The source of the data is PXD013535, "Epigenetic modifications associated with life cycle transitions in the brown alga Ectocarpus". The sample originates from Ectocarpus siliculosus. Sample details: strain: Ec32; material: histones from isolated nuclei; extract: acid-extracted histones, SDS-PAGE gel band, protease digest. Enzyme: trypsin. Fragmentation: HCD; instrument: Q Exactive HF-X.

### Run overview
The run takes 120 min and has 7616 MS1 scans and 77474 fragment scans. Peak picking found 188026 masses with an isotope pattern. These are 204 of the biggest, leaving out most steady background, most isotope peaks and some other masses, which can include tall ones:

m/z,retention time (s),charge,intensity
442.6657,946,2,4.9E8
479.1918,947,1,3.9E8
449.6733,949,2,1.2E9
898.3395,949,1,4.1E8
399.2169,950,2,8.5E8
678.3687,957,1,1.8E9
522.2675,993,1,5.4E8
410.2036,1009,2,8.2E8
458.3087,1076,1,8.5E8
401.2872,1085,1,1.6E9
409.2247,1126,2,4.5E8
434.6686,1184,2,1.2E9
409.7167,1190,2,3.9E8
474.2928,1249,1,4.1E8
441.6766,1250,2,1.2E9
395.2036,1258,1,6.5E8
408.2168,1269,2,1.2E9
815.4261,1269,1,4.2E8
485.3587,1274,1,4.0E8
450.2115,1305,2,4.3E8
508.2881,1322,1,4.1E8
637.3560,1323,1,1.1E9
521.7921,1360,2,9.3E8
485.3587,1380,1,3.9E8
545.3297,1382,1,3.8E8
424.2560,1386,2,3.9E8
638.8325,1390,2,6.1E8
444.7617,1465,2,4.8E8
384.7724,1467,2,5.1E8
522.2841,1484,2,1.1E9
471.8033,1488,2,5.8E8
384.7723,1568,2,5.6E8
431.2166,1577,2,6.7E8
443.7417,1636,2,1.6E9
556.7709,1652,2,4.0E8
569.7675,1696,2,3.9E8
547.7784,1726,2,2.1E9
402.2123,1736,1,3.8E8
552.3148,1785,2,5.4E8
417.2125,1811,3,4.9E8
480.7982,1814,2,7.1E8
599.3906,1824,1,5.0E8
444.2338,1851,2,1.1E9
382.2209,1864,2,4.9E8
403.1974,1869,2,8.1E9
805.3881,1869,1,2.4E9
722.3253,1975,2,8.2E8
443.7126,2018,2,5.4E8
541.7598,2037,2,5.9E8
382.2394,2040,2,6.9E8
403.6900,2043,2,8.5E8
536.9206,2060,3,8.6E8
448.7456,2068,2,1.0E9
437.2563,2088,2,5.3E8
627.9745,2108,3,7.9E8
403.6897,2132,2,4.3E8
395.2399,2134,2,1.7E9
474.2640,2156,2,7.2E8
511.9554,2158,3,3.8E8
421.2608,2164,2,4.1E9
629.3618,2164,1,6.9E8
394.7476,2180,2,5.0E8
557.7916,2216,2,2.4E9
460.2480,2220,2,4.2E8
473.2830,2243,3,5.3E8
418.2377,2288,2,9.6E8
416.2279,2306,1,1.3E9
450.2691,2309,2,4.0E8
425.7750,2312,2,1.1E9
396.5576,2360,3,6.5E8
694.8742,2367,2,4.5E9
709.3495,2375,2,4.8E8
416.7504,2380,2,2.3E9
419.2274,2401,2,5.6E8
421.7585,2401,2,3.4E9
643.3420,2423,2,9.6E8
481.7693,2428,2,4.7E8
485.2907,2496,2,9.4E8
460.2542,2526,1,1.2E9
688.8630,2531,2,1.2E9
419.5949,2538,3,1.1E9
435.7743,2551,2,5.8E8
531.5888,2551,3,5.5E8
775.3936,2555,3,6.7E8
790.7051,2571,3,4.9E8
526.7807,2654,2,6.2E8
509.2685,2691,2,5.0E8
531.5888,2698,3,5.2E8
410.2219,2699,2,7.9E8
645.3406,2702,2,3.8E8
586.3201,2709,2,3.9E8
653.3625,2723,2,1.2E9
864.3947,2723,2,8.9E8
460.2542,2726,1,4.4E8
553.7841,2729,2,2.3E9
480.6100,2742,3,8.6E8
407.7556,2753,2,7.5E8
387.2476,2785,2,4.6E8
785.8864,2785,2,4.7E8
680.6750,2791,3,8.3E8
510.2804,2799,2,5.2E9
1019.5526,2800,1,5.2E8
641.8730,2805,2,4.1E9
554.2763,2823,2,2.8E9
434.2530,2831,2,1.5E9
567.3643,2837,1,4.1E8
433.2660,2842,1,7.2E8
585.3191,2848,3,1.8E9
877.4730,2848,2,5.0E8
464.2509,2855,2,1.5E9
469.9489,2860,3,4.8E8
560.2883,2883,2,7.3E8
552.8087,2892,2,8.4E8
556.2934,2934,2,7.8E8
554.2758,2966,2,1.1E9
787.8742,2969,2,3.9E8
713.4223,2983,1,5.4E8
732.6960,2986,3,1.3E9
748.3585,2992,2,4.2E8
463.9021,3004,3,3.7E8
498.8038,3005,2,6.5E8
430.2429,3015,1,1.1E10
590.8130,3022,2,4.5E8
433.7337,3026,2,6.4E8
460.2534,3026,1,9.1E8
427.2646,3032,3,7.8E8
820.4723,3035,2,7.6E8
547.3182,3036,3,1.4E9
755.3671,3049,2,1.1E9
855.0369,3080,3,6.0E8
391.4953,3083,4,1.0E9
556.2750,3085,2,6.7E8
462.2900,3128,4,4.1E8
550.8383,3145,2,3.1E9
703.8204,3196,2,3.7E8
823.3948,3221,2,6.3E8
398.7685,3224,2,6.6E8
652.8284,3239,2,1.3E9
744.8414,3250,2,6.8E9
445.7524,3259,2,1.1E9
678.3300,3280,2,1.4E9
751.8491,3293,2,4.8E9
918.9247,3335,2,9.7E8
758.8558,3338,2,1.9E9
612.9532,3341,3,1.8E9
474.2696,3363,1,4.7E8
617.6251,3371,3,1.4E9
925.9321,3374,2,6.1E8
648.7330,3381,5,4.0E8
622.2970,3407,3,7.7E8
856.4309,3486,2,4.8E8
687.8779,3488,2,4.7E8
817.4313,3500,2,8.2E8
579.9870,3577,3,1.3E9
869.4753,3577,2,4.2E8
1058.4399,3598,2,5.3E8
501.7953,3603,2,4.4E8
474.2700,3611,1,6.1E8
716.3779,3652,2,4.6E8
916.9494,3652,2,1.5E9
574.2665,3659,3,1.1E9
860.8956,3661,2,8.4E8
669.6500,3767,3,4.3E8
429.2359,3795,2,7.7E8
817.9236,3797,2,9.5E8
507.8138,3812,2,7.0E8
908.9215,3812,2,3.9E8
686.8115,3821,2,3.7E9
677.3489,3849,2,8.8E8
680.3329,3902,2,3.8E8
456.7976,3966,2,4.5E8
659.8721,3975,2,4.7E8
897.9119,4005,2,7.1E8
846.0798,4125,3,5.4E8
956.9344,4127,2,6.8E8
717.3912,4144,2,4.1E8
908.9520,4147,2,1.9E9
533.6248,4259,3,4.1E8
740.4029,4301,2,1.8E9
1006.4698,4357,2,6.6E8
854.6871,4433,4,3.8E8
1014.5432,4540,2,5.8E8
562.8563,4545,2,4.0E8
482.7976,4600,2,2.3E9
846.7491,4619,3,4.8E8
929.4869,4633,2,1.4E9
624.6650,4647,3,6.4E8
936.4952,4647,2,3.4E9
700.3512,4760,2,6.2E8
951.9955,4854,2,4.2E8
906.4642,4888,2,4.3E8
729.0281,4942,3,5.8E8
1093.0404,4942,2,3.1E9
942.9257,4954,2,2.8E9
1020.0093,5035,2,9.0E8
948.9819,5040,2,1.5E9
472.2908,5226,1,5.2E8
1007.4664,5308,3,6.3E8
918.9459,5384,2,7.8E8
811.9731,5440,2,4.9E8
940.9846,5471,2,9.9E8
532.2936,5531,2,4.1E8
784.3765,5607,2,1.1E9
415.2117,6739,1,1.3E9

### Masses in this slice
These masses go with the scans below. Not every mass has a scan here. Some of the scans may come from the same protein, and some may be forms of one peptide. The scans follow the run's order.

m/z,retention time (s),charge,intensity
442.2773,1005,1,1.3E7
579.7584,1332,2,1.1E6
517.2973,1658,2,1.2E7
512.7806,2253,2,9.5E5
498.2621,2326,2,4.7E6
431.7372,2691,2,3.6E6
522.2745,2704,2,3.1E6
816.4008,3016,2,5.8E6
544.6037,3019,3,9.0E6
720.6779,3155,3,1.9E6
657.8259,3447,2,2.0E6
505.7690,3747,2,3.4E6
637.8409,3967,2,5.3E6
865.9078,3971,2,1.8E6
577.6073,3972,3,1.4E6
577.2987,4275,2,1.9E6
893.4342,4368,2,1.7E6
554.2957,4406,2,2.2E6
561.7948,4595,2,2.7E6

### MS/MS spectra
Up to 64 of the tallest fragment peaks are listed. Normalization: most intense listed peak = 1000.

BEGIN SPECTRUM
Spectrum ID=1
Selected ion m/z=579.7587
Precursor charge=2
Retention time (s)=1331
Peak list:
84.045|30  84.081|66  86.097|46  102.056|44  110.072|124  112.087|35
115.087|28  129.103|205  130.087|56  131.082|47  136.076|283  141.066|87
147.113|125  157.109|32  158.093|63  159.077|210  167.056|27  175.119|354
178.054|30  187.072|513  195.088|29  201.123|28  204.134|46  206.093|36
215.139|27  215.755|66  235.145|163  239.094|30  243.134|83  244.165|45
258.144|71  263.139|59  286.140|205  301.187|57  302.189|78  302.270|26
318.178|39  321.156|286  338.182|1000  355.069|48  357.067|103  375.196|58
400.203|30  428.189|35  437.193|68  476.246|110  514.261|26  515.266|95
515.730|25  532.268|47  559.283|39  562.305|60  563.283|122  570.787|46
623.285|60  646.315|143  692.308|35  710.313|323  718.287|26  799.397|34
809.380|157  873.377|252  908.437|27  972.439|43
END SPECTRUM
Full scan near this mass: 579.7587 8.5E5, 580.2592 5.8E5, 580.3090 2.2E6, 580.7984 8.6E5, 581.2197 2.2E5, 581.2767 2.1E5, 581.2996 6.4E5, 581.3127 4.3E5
Fragment assignments:
187.07: b2
710.31: y8
136.08: imm. Y
873.38: y9
159.08: a2
129.10: y1-H2O
286.14: b3
809.38: y9-CH4SO
646.32: y8-CH4SO
147.11: y1
476.25: y6
258.14: a3
437.19: y9^2
84.08: imm. K-NH3
623.29: y7
375.20: y5
130.09: y1-NH3
204.13: y2
102.06: imm. E
972.44: y10
559.28: y7-CH4SO
318.18: y4
692.31: y8-H2O
428.19: y9-H2O^2
84.05: imm. E-H2O
Best hit: GEVYSM[Oxidation]TGGGGK, probability 0.99
Protein: RRM domain-containing protein (Esi_0003_0226, D7FW49)

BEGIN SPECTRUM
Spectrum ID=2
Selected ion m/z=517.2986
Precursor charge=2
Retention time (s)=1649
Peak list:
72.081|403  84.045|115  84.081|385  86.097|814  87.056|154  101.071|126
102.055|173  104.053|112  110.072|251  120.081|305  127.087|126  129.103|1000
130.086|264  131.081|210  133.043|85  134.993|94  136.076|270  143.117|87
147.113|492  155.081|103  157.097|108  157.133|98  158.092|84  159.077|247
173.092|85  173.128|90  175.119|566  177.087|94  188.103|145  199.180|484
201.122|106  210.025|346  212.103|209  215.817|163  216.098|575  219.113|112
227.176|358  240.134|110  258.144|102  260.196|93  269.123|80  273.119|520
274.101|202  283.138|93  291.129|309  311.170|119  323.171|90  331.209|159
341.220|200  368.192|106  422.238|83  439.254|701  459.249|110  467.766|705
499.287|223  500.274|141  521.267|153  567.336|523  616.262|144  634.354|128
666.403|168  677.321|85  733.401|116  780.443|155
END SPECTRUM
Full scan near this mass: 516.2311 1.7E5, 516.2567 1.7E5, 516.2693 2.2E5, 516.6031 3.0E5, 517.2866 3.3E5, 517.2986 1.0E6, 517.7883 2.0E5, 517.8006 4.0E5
Fragment assignments:
129.10: a2
467.77: y9^2
439.25: y8^2
175.12: y1
567.34: y5
72.08: imm. V
110.07: imm. H
666.40: y6
331.21: y3
780.44: y7
87.06: imm. N
311.17: int. PNV
459.25: y9-NH3^2
157.10: b2
368.19: b4
158.09: y1-NH3
269.12: int. GPN
Best hit: VGPNVVHGVR, probability 0.99
Protein: Uncharacterized protein (Esi_0127_0044, D7FJ57)

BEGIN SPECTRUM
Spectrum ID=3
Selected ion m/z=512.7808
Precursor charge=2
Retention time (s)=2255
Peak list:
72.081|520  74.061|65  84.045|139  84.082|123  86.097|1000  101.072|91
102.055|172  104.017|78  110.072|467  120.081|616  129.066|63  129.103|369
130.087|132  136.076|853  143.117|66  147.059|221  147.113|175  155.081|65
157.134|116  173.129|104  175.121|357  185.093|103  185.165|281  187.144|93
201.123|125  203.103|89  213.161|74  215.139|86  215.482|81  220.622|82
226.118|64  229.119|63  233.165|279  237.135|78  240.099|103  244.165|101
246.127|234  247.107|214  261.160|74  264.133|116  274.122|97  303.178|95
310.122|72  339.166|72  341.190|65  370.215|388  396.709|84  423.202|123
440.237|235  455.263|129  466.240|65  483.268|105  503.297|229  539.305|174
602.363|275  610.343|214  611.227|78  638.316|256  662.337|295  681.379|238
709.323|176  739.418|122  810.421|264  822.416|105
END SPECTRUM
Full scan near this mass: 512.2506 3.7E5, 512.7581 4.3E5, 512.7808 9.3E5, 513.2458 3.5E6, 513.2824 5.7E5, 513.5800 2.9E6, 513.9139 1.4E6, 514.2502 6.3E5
Fragment assignments:
86.10: imm. L/I
72.08: imm. V
110.07: imm. H
370.22: y6^2
175.12: y1
602.36: y5
503.30: y4
455.26: y8^2
423.20: b4
739.42: y6
74.06: imm. T
Best hit: DGIHVTLNR, probability 0.98
Protein: RRM domain-containing protein (Esi_0003_0226, D7FW49)

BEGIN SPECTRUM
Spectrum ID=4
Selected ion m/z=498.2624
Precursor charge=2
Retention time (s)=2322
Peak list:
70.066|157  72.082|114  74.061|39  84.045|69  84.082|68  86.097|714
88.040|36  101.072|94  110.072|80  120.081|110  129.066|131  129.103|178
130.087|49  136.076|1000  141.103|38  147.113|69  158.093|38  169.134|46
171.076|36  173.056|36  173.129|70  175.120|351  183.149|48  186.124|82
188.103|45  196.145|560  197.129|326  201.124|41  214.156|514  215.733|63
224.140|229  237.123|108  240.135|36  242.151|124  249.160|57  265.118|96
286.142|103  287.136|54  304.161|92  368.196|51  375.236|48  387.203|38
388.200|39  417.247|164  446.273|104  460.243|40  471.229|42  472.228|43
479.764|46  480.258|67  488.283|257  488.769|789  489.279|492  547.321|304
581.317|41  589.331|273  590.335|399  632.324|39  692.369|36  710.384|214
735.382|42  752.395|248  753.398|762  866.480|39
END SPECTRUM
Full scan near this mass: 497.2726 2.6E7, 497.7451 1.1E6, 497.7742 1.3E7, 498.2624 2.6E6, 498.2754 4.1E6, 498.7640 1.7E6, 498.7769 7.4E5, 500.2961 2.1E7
Fragment assignments:
136.08: imm. Y
86.10: imm. L/I
175.12: y1
547.32: y5
710.38: y6
72.08: imm. V
446.27: y4
286.14: b3
375.24: y3
74.06: imm. T
158.09: y1-NH3
692.37: y6-H2O
173.06: b2
88.04: imm. D
Best hit: GDLYTATVR, probability 0.99
Protein: RRM domain-containing protein (Esi_0003_0226, D7FW49)

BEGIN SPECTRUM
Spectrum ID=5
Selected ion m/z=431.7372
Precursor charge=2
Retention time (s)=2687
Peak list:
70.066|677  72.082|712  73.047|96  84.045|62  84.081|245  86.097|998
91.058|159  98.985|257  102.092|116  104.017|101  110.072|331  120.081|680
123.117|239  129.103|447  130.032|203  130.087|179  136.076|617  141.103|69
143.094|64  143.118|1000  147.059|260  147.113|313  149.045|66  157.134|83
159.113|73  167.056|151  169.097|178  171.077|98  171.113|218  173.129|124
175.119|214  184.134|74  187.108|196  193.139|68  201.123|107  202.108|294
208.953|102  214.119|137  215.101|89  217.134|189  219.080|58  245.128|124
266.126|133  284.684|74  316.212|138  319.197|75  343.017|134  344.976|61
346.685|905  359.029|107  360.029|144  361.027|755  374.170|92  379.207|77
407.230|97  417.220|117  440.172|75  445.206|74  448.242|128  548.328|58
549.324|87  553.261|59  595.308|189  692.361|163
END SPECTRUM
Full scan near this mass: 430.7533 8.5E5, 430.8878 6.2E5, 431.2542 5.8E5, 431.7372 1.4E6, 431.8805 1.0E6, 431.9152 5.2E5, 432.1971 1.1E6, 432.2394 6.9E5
Fragment assignments:
143.12: a2
86.10: imm. L/I
346.69: y6^2
120.08: imm. F
70.07: imm. P
129.10: y1-H2O
147.11: y1
84.08: imm. K-NH3
171.11: b2
595.31: y5
130.09: y1-NH3
692.36: y6
448.24: y4
374.17: int. PFE
319.20: y3
445.21: int. PFEA
84.05: imm. E-H2O
Best hit: GLPFEATK, probability 0.99
Protein: RRM domain-containing protein (Esi_0003_0226, D7FW49)

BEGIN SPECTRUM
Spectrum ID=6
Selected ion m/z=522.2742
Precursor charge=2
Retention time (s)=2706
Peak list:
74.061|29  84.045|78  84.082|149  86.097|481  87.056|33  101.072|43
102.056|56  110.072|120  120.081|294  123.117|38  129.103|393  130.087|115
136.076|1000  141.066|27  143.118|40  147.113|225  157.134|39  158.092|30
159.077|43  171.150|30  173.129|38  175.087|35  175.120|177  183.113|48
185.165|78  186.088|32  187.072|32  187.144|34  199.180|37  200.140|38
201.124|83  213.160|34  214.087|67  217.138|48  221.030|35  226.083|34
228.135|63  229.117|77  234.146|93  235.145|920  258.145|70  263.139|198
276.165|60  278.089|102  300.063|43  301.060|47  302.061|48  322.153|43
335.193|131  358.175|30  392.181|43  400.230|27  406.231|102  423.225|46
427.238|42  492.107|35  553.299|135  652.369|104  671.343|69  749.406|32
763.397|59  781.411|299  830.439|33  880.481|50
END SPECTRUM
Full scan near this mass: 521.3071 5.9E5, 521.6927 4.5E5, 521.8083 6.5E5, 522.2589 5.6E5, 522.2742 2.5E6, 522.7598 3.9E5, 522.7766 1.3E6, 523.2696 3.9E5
Fragment assignments:
136.08: imm. Y
235.15: a2
129.10: y1-H2O
781.41: y7
120.08: imm. F
147.11: y1
263.14: b2
84.08: imm. K-NH3
553.30: y5
335.19: y3
130.09: y1-NH3
652.37: y6
406.23: y4
234.15: y2
201.12: int. VE-CO
84.05: imm. E-H2O
229.12: int. VE
763.40: y7-H2O
102.06: imm. E
880.48: y8
392.18: b3
74.06: imm. T
Best hit: YVEVFATSK, probability 0.99
Protein: RRM domain-containing protein (Esi_0003_0226, D7FW49)

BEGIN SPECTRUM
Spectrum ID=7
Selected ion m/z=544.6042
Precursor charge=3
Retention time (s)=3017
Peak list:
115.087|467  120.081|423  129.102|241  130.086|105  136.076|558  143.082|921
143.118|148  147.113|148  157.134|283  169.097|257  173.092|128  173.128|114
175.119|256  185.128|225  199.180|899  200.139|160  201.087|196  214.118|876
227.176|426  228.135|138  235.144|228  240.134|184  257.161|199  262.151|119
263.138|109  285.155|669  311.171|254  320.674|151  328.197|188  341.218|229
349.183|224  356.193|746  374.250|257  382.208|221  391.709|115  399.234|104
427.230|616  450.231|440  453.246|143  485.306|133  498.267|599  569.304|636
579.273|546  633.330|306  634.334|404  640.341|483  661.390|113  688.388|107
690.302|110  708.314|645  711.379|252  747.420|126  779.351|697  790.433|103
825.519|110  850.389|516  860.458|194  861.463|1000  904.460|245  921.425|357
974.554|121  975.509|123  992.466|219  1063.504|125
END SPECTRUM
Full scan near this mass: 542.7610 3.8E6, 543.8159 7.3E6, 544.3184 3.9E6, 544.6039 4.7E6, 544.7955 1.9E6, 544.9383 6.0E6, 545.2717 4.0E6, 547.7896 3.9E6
Fragment assignments:
143.08: b2
214.12: b3
356.19: b5
779.35: y7
285.16: b4
708.31: y6
569.30: b8
427.23: b6
498.27: b7
579.27: y5
850.39: y8
640.34: b9
115.09: a2
450.23: y4
921.43: y9
175.12: y1
711.38: b10
349.18: y3
992.47: y10
257.16: a4
201.09: int. AE
328.20: a5
173.09: int. AE-CO
1063.50: y11
262.15: y2
690.30: y6-H2O
399.23: a6
Best hit: AAAAAAAAAAAAAEETSSR, probability 0.99
Protein: Uncharacterized protein (Esi_0127_0044, D7FJ57)
Likely co-fragmented peptide: ILAEVSTGLGK [z=2] - y1 147.11, b2 227.18, y7 661.39, y8 790.43, y9 861.46, y10 974.55

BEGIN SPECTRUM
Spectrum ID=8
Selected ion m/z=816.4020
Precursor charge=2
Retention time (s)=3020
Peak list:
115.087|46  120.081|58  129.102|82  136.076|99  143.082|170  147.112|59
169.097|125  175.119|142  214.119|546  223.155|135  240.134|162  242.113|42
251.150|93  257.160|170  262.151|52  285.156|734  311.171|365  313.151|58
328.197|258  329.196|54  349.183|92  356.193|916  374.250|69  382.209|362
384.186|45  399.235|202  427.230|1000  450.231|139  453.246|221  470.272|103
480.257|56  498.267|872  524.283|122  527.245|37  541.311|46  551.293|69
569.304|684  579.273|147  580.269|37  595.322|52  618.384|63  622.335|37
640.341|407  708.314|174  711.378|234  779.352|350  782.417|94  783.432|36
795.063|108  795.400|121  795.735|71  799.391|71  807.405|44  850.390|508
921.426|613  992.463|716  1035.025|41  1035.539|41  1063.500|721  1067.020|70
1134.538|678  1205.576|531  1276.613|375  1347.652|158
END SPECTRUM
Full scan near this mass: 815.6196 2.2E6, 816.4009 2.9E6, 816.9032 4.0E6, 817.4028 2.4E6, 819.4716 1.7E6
Same neutral mass as scan 7, in a different charge state and at about the same time. Recurring here: scan 7's y4, y5, y6, y7, y8, y9, y10 and y11.
Fragment assignments:
427.23: b6
356.19: b5
498.27: b7
285.16: b4
1063.50: y11
992.46: y10
569.30: b8
1134.54: y12
921.43: y9
214.12: b3
1205.58: y13
850.39: y8
640.34: b9
1276.61: y14
779.35: y7
328.20: a5
711.38: b10
399.24: a6
708.31: y6
257.16: a4
143.08: b2
1347.65: y15
579.27: y5
175.12: y1
450.23: y4
470.27: a7
782.42: b11
349.18: y3
551.29: b8-H2O
480.26: b7-H2O
262.15: y2
115.09: a2
541.31: a8
807.41: precursor-H2O^2
622.34: b9-H2O
Best hit: AAAAAAAAAAAAAEETSSR, probability 0.99
Protein: Uncharacterized protein (Esi_0127_0044, D7FJ57)

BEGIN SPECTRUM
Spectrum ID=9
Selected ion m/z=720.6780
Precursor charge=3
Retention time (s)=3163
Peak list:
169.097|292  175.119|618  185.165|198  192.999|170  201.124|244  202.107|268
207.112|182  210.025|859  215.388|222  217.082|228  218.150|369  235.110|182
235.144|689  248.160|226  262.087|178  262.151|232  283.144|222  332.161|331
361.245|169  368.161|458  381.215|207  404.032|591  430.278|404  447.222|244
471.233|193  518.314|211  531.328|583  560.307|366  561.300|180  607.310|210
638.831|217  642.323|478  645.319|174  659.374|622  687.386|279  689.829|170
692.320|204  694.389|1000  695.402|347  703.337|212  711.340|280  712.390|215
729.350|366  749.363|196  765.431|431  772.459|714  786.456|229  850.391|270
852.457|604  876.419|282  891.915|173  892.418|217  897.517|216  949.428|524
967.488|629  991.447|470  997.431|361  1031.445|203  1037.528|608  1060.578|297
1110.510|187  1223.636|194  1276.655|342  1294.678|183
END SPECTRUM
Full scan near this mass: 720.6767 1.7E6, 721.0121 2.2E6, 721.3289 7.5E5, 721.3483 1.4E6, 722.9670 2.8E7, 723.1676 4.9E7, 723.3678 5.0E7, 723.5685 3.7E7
Fragment assignments:
694.39: y6
967.49: y9
175.12: y1
852.46: y8
531.33: y5
642.32: b7
991.45: b10
765.43: y7
430.28: y4
729.35: b8
169.10: b2-NH3
876.42: b9
711.34: b8-H2O
283.14: b3-H2O
235.11: b5-NH3^2
Best hit: KGDQGGVSFDTTDSAYTGVVR, probability 0.99
Protein: RRM domain-containing protein (Esi_0003_0226, D7FW49)
Likely co-fragmented peptide: RAGADVILTYYAK [z=2] - y2 218.15, y3 381.22, b5 471.23, b9 897.52, b10 1060.58, b11 1223.64, b12 1294.68

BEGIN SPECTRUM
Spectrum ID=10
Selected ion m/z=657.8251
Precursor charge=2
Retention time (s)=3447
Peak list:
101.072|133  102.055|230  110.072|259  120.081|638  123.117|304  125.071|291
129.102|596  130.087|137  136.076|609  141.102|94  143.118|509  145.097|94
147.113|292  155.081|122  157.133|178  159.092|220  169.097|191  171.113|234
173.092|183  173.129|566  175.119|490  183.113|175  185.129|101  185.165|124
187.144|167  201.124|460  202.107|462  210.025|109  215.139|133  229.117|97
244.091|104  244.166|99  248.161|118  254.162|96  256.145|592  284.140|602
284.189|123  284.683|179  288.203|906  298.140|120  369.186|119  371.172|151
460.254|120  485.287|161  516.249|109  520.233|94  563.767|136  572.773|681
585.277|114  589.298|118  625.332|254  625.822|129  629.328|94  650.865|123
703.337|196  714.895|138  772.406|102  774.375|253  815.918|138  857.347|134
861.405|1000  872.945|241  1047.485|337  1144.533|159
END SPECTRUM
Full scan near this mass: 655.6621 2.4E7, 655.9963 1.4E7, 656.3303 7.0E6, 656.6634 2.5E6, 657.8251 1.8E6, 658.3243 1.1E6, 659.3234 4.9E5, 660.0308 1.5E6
Fragment assignments:
861.41: y8
288.20: y2
572.77: y10^2
143.12: a2
175.12: y1
1047.49: y9
774.38: y7
171.11: b2
102.06: imm. E
159.09: imm. W
703.34: y6
1144.53: y10
371.17: int. PWS
563.77: y10-H2O^2
460.25: y4
589.30: y5
Best hit: GLPWSANEGDIR, probability 0.99
Protein: RRM domain-containing protein (Esi_0003_0226, D7FW49)

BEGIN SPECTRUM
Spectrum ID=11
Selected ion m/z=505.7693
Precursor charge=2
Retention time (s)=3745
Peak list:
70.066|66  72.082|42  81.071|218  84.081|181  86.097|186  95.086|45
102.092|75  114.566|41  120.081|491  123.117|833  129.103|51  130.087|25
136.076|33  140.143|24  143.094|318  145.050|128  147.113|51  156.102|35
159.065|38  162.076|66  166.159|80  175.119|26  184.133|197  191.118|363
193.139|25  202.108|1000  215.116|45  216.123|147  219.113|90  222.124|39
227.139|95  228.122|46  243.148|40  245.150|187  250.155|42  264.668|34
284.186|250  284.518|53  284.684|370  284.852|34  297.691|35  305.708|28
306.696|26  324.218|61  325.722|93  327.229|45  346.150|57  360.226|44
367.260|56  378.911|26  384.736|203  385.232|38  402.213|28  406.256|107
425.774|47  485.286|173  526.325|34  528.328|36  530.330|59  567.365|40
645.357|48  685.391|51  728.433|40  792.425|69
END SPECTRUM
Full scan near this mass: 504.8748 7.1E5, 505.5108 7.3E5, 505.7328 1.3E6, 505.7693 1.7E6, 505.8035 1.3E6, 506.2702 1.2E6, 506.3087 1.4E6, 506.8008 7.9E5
Fragment assignments:
120.08: imm. F
191.12: a2
86.10: imm. L/I
84.08: imm. K-NH3
219.11: b2
792.43: y7
530.33: y5
129.10: y1-H2O
147.11: y1
645.36: y6
360.23: y3
72.08: imm. V
130.09: y1-NH3
Best hit: AFFDGINVK, probability 0.99
Protein: RRM domain-containing protein (Esi_0003_0226, D7FW49)

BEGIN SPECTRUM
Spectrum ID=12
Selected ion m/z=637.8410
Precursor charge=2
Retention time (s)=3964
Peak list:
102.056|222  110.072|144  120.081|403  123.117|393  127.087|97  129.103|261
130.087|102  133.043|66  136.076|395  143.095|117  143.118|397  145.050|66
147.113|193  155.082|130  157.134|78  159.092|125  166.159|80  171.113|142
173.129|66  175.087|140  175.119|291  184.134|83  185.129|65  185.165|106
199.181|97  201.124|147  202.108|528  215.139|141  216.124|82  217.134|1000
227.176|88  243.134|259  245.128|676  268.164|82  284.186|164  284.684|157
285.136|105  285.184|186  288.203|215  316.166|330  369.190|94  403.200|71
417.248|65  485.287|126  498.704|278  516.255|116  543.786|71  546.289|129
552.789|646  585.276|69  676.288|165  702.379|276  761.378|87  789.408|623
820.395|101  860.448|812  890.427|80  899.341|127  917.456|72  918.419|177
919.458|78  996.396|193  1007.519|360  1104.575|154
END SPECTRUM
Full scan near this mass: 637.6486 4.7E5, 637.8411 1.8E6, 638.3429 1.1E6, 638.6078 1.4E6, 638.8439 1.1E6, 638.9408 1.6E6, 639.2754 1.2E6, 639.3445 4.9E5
Fragment assignments:
860.45: y8
552.79: y10^2
789.41: y7
120.08: imm. F
143.12: a2
1007.52: y9
316.17: int. PFA
175.12: y1
702.38: y6
102.06: imm. E
288.20: y2
1104.58: y10
171.11: b2
546.29: y4
268.16: b3
403.20: int. PFAS
543.79: y10-H2O^2
417.25: y3
Best hit: GLPFASGVEEIR, probability 0.99
Protein: RRM domain-containing protein (Esi_0003_0226, D7FW49)

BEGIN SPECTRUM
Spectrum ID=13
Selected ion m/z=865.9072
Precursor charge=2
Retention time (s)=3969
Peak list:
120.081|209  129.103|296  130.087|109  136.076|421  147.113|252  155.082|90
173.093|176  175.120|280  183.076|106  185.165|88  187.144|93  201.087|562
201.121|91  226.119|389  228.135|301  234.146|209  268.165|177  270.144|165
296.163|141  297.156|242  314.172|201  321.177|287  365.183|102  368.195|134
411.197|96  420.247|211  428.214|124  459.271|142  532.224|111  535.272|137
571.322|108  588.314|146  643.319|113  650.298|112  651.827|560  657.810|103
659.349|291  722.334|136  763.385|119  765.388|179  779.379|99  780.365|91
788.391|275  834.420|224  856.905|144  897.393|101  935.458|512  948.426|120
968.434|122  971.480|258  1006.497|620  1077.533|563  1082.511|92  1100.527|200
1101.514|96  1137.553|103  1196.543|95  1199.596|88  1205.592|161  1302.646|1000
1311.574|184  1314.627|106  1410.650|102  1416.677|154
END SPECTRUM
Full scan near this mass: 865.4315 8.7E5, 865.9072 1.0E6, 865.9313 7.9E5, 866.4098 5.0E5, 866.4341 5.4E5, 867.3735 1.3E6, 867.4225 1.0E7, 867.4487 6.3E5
Fragment assignments:
129.10: y1-H2O
321.18: y3
971.48: y9
147.11: y1
834.42: y8
420.25: y4
234.15: y2
1100.53: y10
1311.57: b12
270.14: b3-H2O
856.91: precursor-H2O^2
535.27: y5
722.33: y13^2
968.43: b9
763.39: y7
650.30: y6
532.22: b5
130.09: y1-NH3
1314.63: y12
657.81: y12^2
1410.65: b13
897.39: b8
1196.54: b11
1082.51: y10-H2O
1199.60: y11
Best hit: SSIEDVEHALDDVSSK, probability 0.99
Protein: RRM domain-containing protein (Esi_0003_0226, D7FW49)
Likely co-fragmented peptide: EAINPQAAFEAEAAAAR [z=2] - y1 175.12, b2 201.09, b3 314.17, b4 428.21, y5 459.27, y6 588.31, y7 659.35, y8 788.39, y9 935.46, y10 1006.50, y11 1077.53, y12 1205.59, y13 1302.65

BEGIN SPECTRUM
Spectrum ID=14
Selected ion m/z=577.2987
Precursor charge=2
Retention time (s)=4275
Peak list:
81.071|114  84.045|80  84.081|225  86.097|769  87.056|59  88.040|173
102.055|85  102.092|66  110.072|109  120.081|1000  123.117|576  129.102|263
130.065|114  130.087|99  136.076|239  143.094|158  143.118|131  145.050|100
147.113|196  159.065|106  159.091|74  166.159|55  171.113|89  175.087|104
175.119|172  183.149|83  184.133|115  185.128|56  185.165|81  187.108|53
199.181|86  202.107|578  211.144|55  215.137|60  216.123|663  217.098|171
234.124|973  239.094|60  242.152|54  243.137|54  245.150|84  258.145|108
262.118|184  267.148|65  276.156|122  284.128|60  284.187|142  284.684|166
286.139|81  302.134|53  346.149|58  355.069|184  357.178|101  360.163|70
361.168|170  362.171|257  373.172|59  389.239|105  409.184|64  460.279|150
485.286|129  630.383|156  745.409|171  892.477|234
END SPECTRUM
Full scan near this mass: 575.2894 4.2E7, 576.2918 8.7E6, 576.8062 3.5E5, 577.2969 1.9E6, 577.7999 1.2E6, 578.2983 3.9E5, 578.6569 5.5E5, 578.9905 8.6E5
Fragment assignments:
120.08: imm. F
234.12: a2
86.10: imm. L/I
129.10: y1-H2O
892.48: y8
84.08: imm. K-NH3
147.11: y1
262.12: b2
88.04: imm. D
745.41: y7
630.38: y6
460.28: y4
276.16: y2
258.15: y2-H2O
389.24: y3
357.18: int. DGIA
130.09: y1-NH3
102.06: imm. E
286.14: int. DGI
84.05: imm. E-H2O
409.18: b3
87.06: a1
242.15: int. GIA
Best hit: NFFDGIAIEK, probability 0.99
Protein: RRM domain-containing protein (Esi_0003_0226, D7FW49)

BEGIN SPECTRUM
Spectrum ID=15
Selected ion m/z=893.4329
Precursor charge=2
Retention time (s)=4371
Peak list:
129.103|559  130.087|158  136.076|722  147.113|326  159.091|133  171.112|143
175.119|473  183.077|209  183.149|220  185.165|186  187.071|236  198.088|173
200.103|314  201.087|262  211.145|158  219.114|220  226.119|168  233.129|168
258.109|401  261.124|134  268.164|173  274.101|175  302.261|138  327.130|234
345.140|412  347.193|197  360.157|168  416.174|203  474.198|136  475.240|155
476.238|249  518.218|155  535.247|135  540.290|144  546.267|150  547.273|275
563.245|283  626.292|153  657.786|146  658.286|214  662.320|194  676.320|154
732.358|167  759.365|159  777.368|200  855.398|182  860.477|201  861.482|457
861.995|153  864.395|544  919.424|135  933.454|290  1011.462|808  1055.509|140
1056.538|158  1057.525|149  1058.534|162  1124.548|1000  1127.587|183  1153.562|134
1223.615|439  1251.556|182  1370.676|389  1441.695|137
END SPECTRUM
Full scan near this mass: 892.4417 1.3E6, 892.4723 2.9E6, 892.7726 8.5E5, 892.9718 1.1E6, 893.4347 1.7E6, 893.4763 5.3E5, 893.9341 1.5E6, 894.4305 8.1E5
Fragment assignments:
1124.55: y10
1011.46: y9
129.10: y1-H2O
864.40: y8
1223.62: y11
345.14: b4
258.11: int. GEA
1370.68: y12
147.11: y1
563.25: b6
547.27: y5
201.09: int. EA
476.24: y4
187.07: int. GE
327.13: b4-H2O
219.11: int. AF
183.08: int. EA-H2O
416.17: b5
777.37: y7
347.19: y3
662.32: b7
274.10: int. SGE
198.09: b3-H2O
130.09: y1-NH3
676.32: y6
Best hit: ASGEAFVLFSTEAEAEK, probability 0.99
Protein: RRM domain-containing protein (Esi_0003_0226, D7FW49)

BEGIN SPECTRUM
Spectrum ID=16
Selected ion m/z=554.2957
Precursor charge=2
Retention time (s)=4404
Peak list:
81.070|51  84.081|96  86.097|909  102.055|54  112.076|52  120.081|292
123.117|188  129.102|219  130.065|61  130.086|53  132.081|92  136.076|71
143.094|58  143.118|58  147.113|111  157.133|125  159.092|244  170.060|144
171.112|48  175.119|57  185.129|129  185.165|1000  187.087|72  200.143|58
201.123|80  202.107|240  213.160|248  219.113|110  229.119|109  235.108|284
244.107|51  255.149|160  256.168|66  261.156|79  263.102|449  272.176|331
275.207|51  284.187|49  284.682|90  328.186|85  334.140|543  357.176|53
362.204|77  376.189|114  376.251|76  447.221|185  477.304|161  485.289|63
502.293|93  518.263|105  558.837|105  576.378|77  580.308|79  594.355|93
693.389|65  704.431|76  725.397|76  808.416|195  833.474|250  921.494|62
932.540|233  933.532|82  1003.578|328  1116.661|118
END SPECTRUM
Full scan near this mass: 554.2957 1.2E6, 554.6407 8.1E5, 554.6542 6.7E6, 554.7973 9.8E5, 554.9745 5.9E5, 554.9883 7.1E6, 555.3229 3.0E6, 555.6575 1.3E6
Fragment assignments:
86.10: imm. L/I
272.18: a2
120.08: imm. F
159.09: imm. W
129.10: y1-H2O
808.42: y7
447.22: int. DLFA
376.19: int. DLF
147.11: y1
84.08: imm. K-NH3
261.16: y2
580.31: y5
362.20: y3
693.39: y6
921.49: y8
130.09: y1-NH3
Best hit: WIDLFATNK, probability 0.99
Protein: RRM domain-containing protein (Esi_0003_0226, D7FW49)
Likely co-fragmented peptide: VLDFALAVEQVTTKK [z=3] - b2 213.16, y2 275.21, b3 328.19, y4 477.30, y6 704.43, y7 833.47, y8 932.54, y9 1003.58, y10 1116.66

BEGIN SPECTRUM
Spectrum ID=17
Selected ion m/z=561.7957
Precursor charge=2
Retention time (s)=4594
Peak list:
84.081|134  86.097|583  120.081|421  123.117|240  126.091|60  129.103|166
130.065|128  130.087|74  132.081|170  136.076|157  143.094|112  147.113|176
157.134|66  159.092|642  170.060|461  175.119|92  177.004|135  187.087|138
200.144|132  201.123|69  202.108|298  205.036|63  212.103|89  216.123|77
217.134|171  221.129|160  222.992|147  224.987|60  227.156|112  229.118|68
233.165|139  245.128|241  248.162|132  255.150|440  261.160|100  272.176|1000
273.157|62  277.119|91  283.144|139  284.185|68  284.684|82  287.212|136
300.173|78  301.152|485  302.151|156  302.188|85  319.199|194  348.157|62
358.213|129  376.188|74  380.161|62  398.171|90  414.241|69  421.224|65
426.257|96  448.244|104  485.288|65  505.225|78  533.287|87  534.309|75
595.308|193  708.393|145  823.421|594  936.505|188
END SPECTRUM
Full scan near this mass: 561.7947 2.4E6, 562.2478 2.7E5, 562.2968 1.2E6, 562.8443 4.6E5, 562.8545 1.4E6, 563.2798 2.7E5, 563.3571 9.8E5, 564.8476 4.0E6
Fragment assignments:
272.18: a2
159.09: imm. W
823.42: y7
86.10: imm. L/I
120.08: imm. F
319.20: y3
595.31: y5
936.51: y8
147.11: y1
129.10: y1-H2O
708.39: y6
233.17: int. IF-CO
84.08: imm. K-NH3
248.16: y2
448.24: y4
261.16: int. IF
277.12: int. FE
300.17: b2
376.19: int. DIF
130.09: y1-NH3
201.12: int. ID-CO
229.12: int. ID
348.16: int. FEA
Best hit: WIDIFEATK, probability 0.99
Protein: RRM domain-containing protein (Esi_0003_0226, D7FW49)

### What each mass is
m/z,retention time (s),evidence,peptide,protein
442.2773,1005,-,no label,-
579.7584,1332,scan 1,GEVYSM[Oxidation]TGGGGK,RRM domain-containing protein (D7FW49)
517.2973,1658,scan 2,VGPNVVHGVR,Uncharacterized protein (D7FJ57)
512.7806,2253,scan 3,DGIHVTLNR,RRM domain-containing protein (D7FW49)
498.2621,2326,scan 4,GDLYTATVR,RRM domain-containing protein (D7FW49)
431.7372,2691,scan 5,GLPFEATK,RRM domain-containing protein (D7FW49)
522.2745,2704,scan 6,YVEVFATSK,RRM domain-containing protein (D7FW49)
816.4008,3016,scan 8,AAAAAAAAAAAAAEETSSR,Uncharacterized protein (D7FJ57)
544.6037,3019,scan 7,AAAAAAAAAAAAAEETSSR,Uncharacterized protein (D7FJ57)
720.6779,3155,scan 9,KGDQGGVSFDTTDSAYTGVVR,RRM domain-containing protein (D7FW49)
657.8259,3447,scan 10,GLPWSANEGDIR,RRM domain-containing protein (D7FW49)
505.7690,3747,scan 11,AFFDGINVK,RRM domain-containing protein (D7FW49)
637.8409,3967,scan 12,GLPFASGVEEIR,RRM domain-containing protein (D7FW49)
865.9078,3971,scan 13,SSIEDVEHALDDVSSK,RRM domain-containing protein (D7FW49)
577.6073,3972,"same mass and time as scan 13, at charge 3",SSIEDVEHALDDVSSK,RRM domain-containing protein (D7FW49)
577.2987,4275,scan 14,NFFDGIAIEK,RRM domain-containing protein (D7FW49)
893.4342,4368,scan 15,ASGEAFVLFSTEAEAEK,RRM domain-containing protein (D7FW49)
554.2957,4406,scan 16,WIDLFATNK,RRM domain-containing protein (D7FW49)
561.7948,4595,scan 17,WIDIFEATK,RRM domain-containing protein (D7FW49)

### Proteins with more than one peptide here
- Scans 1, 3, 4, 5, 6, 9, 10, 11, 12, 13, 14, 15, 16 and 17: 14 peptides of RRM domain-containing protein (Esi_0003_0226, D7FW49). These scans cover residues 117-132, 147-177, 210-251, 254-261, 266-274, 288-304, 317-325, 354-365, 427-435 and 521-529 of its 670 residues.
- Scans 2, 7 and 8: 2 peptides of Uncharacterized protein (Esi_0127_0044, D7FJ57). These scans cover residues 79-107 of its 246 residues.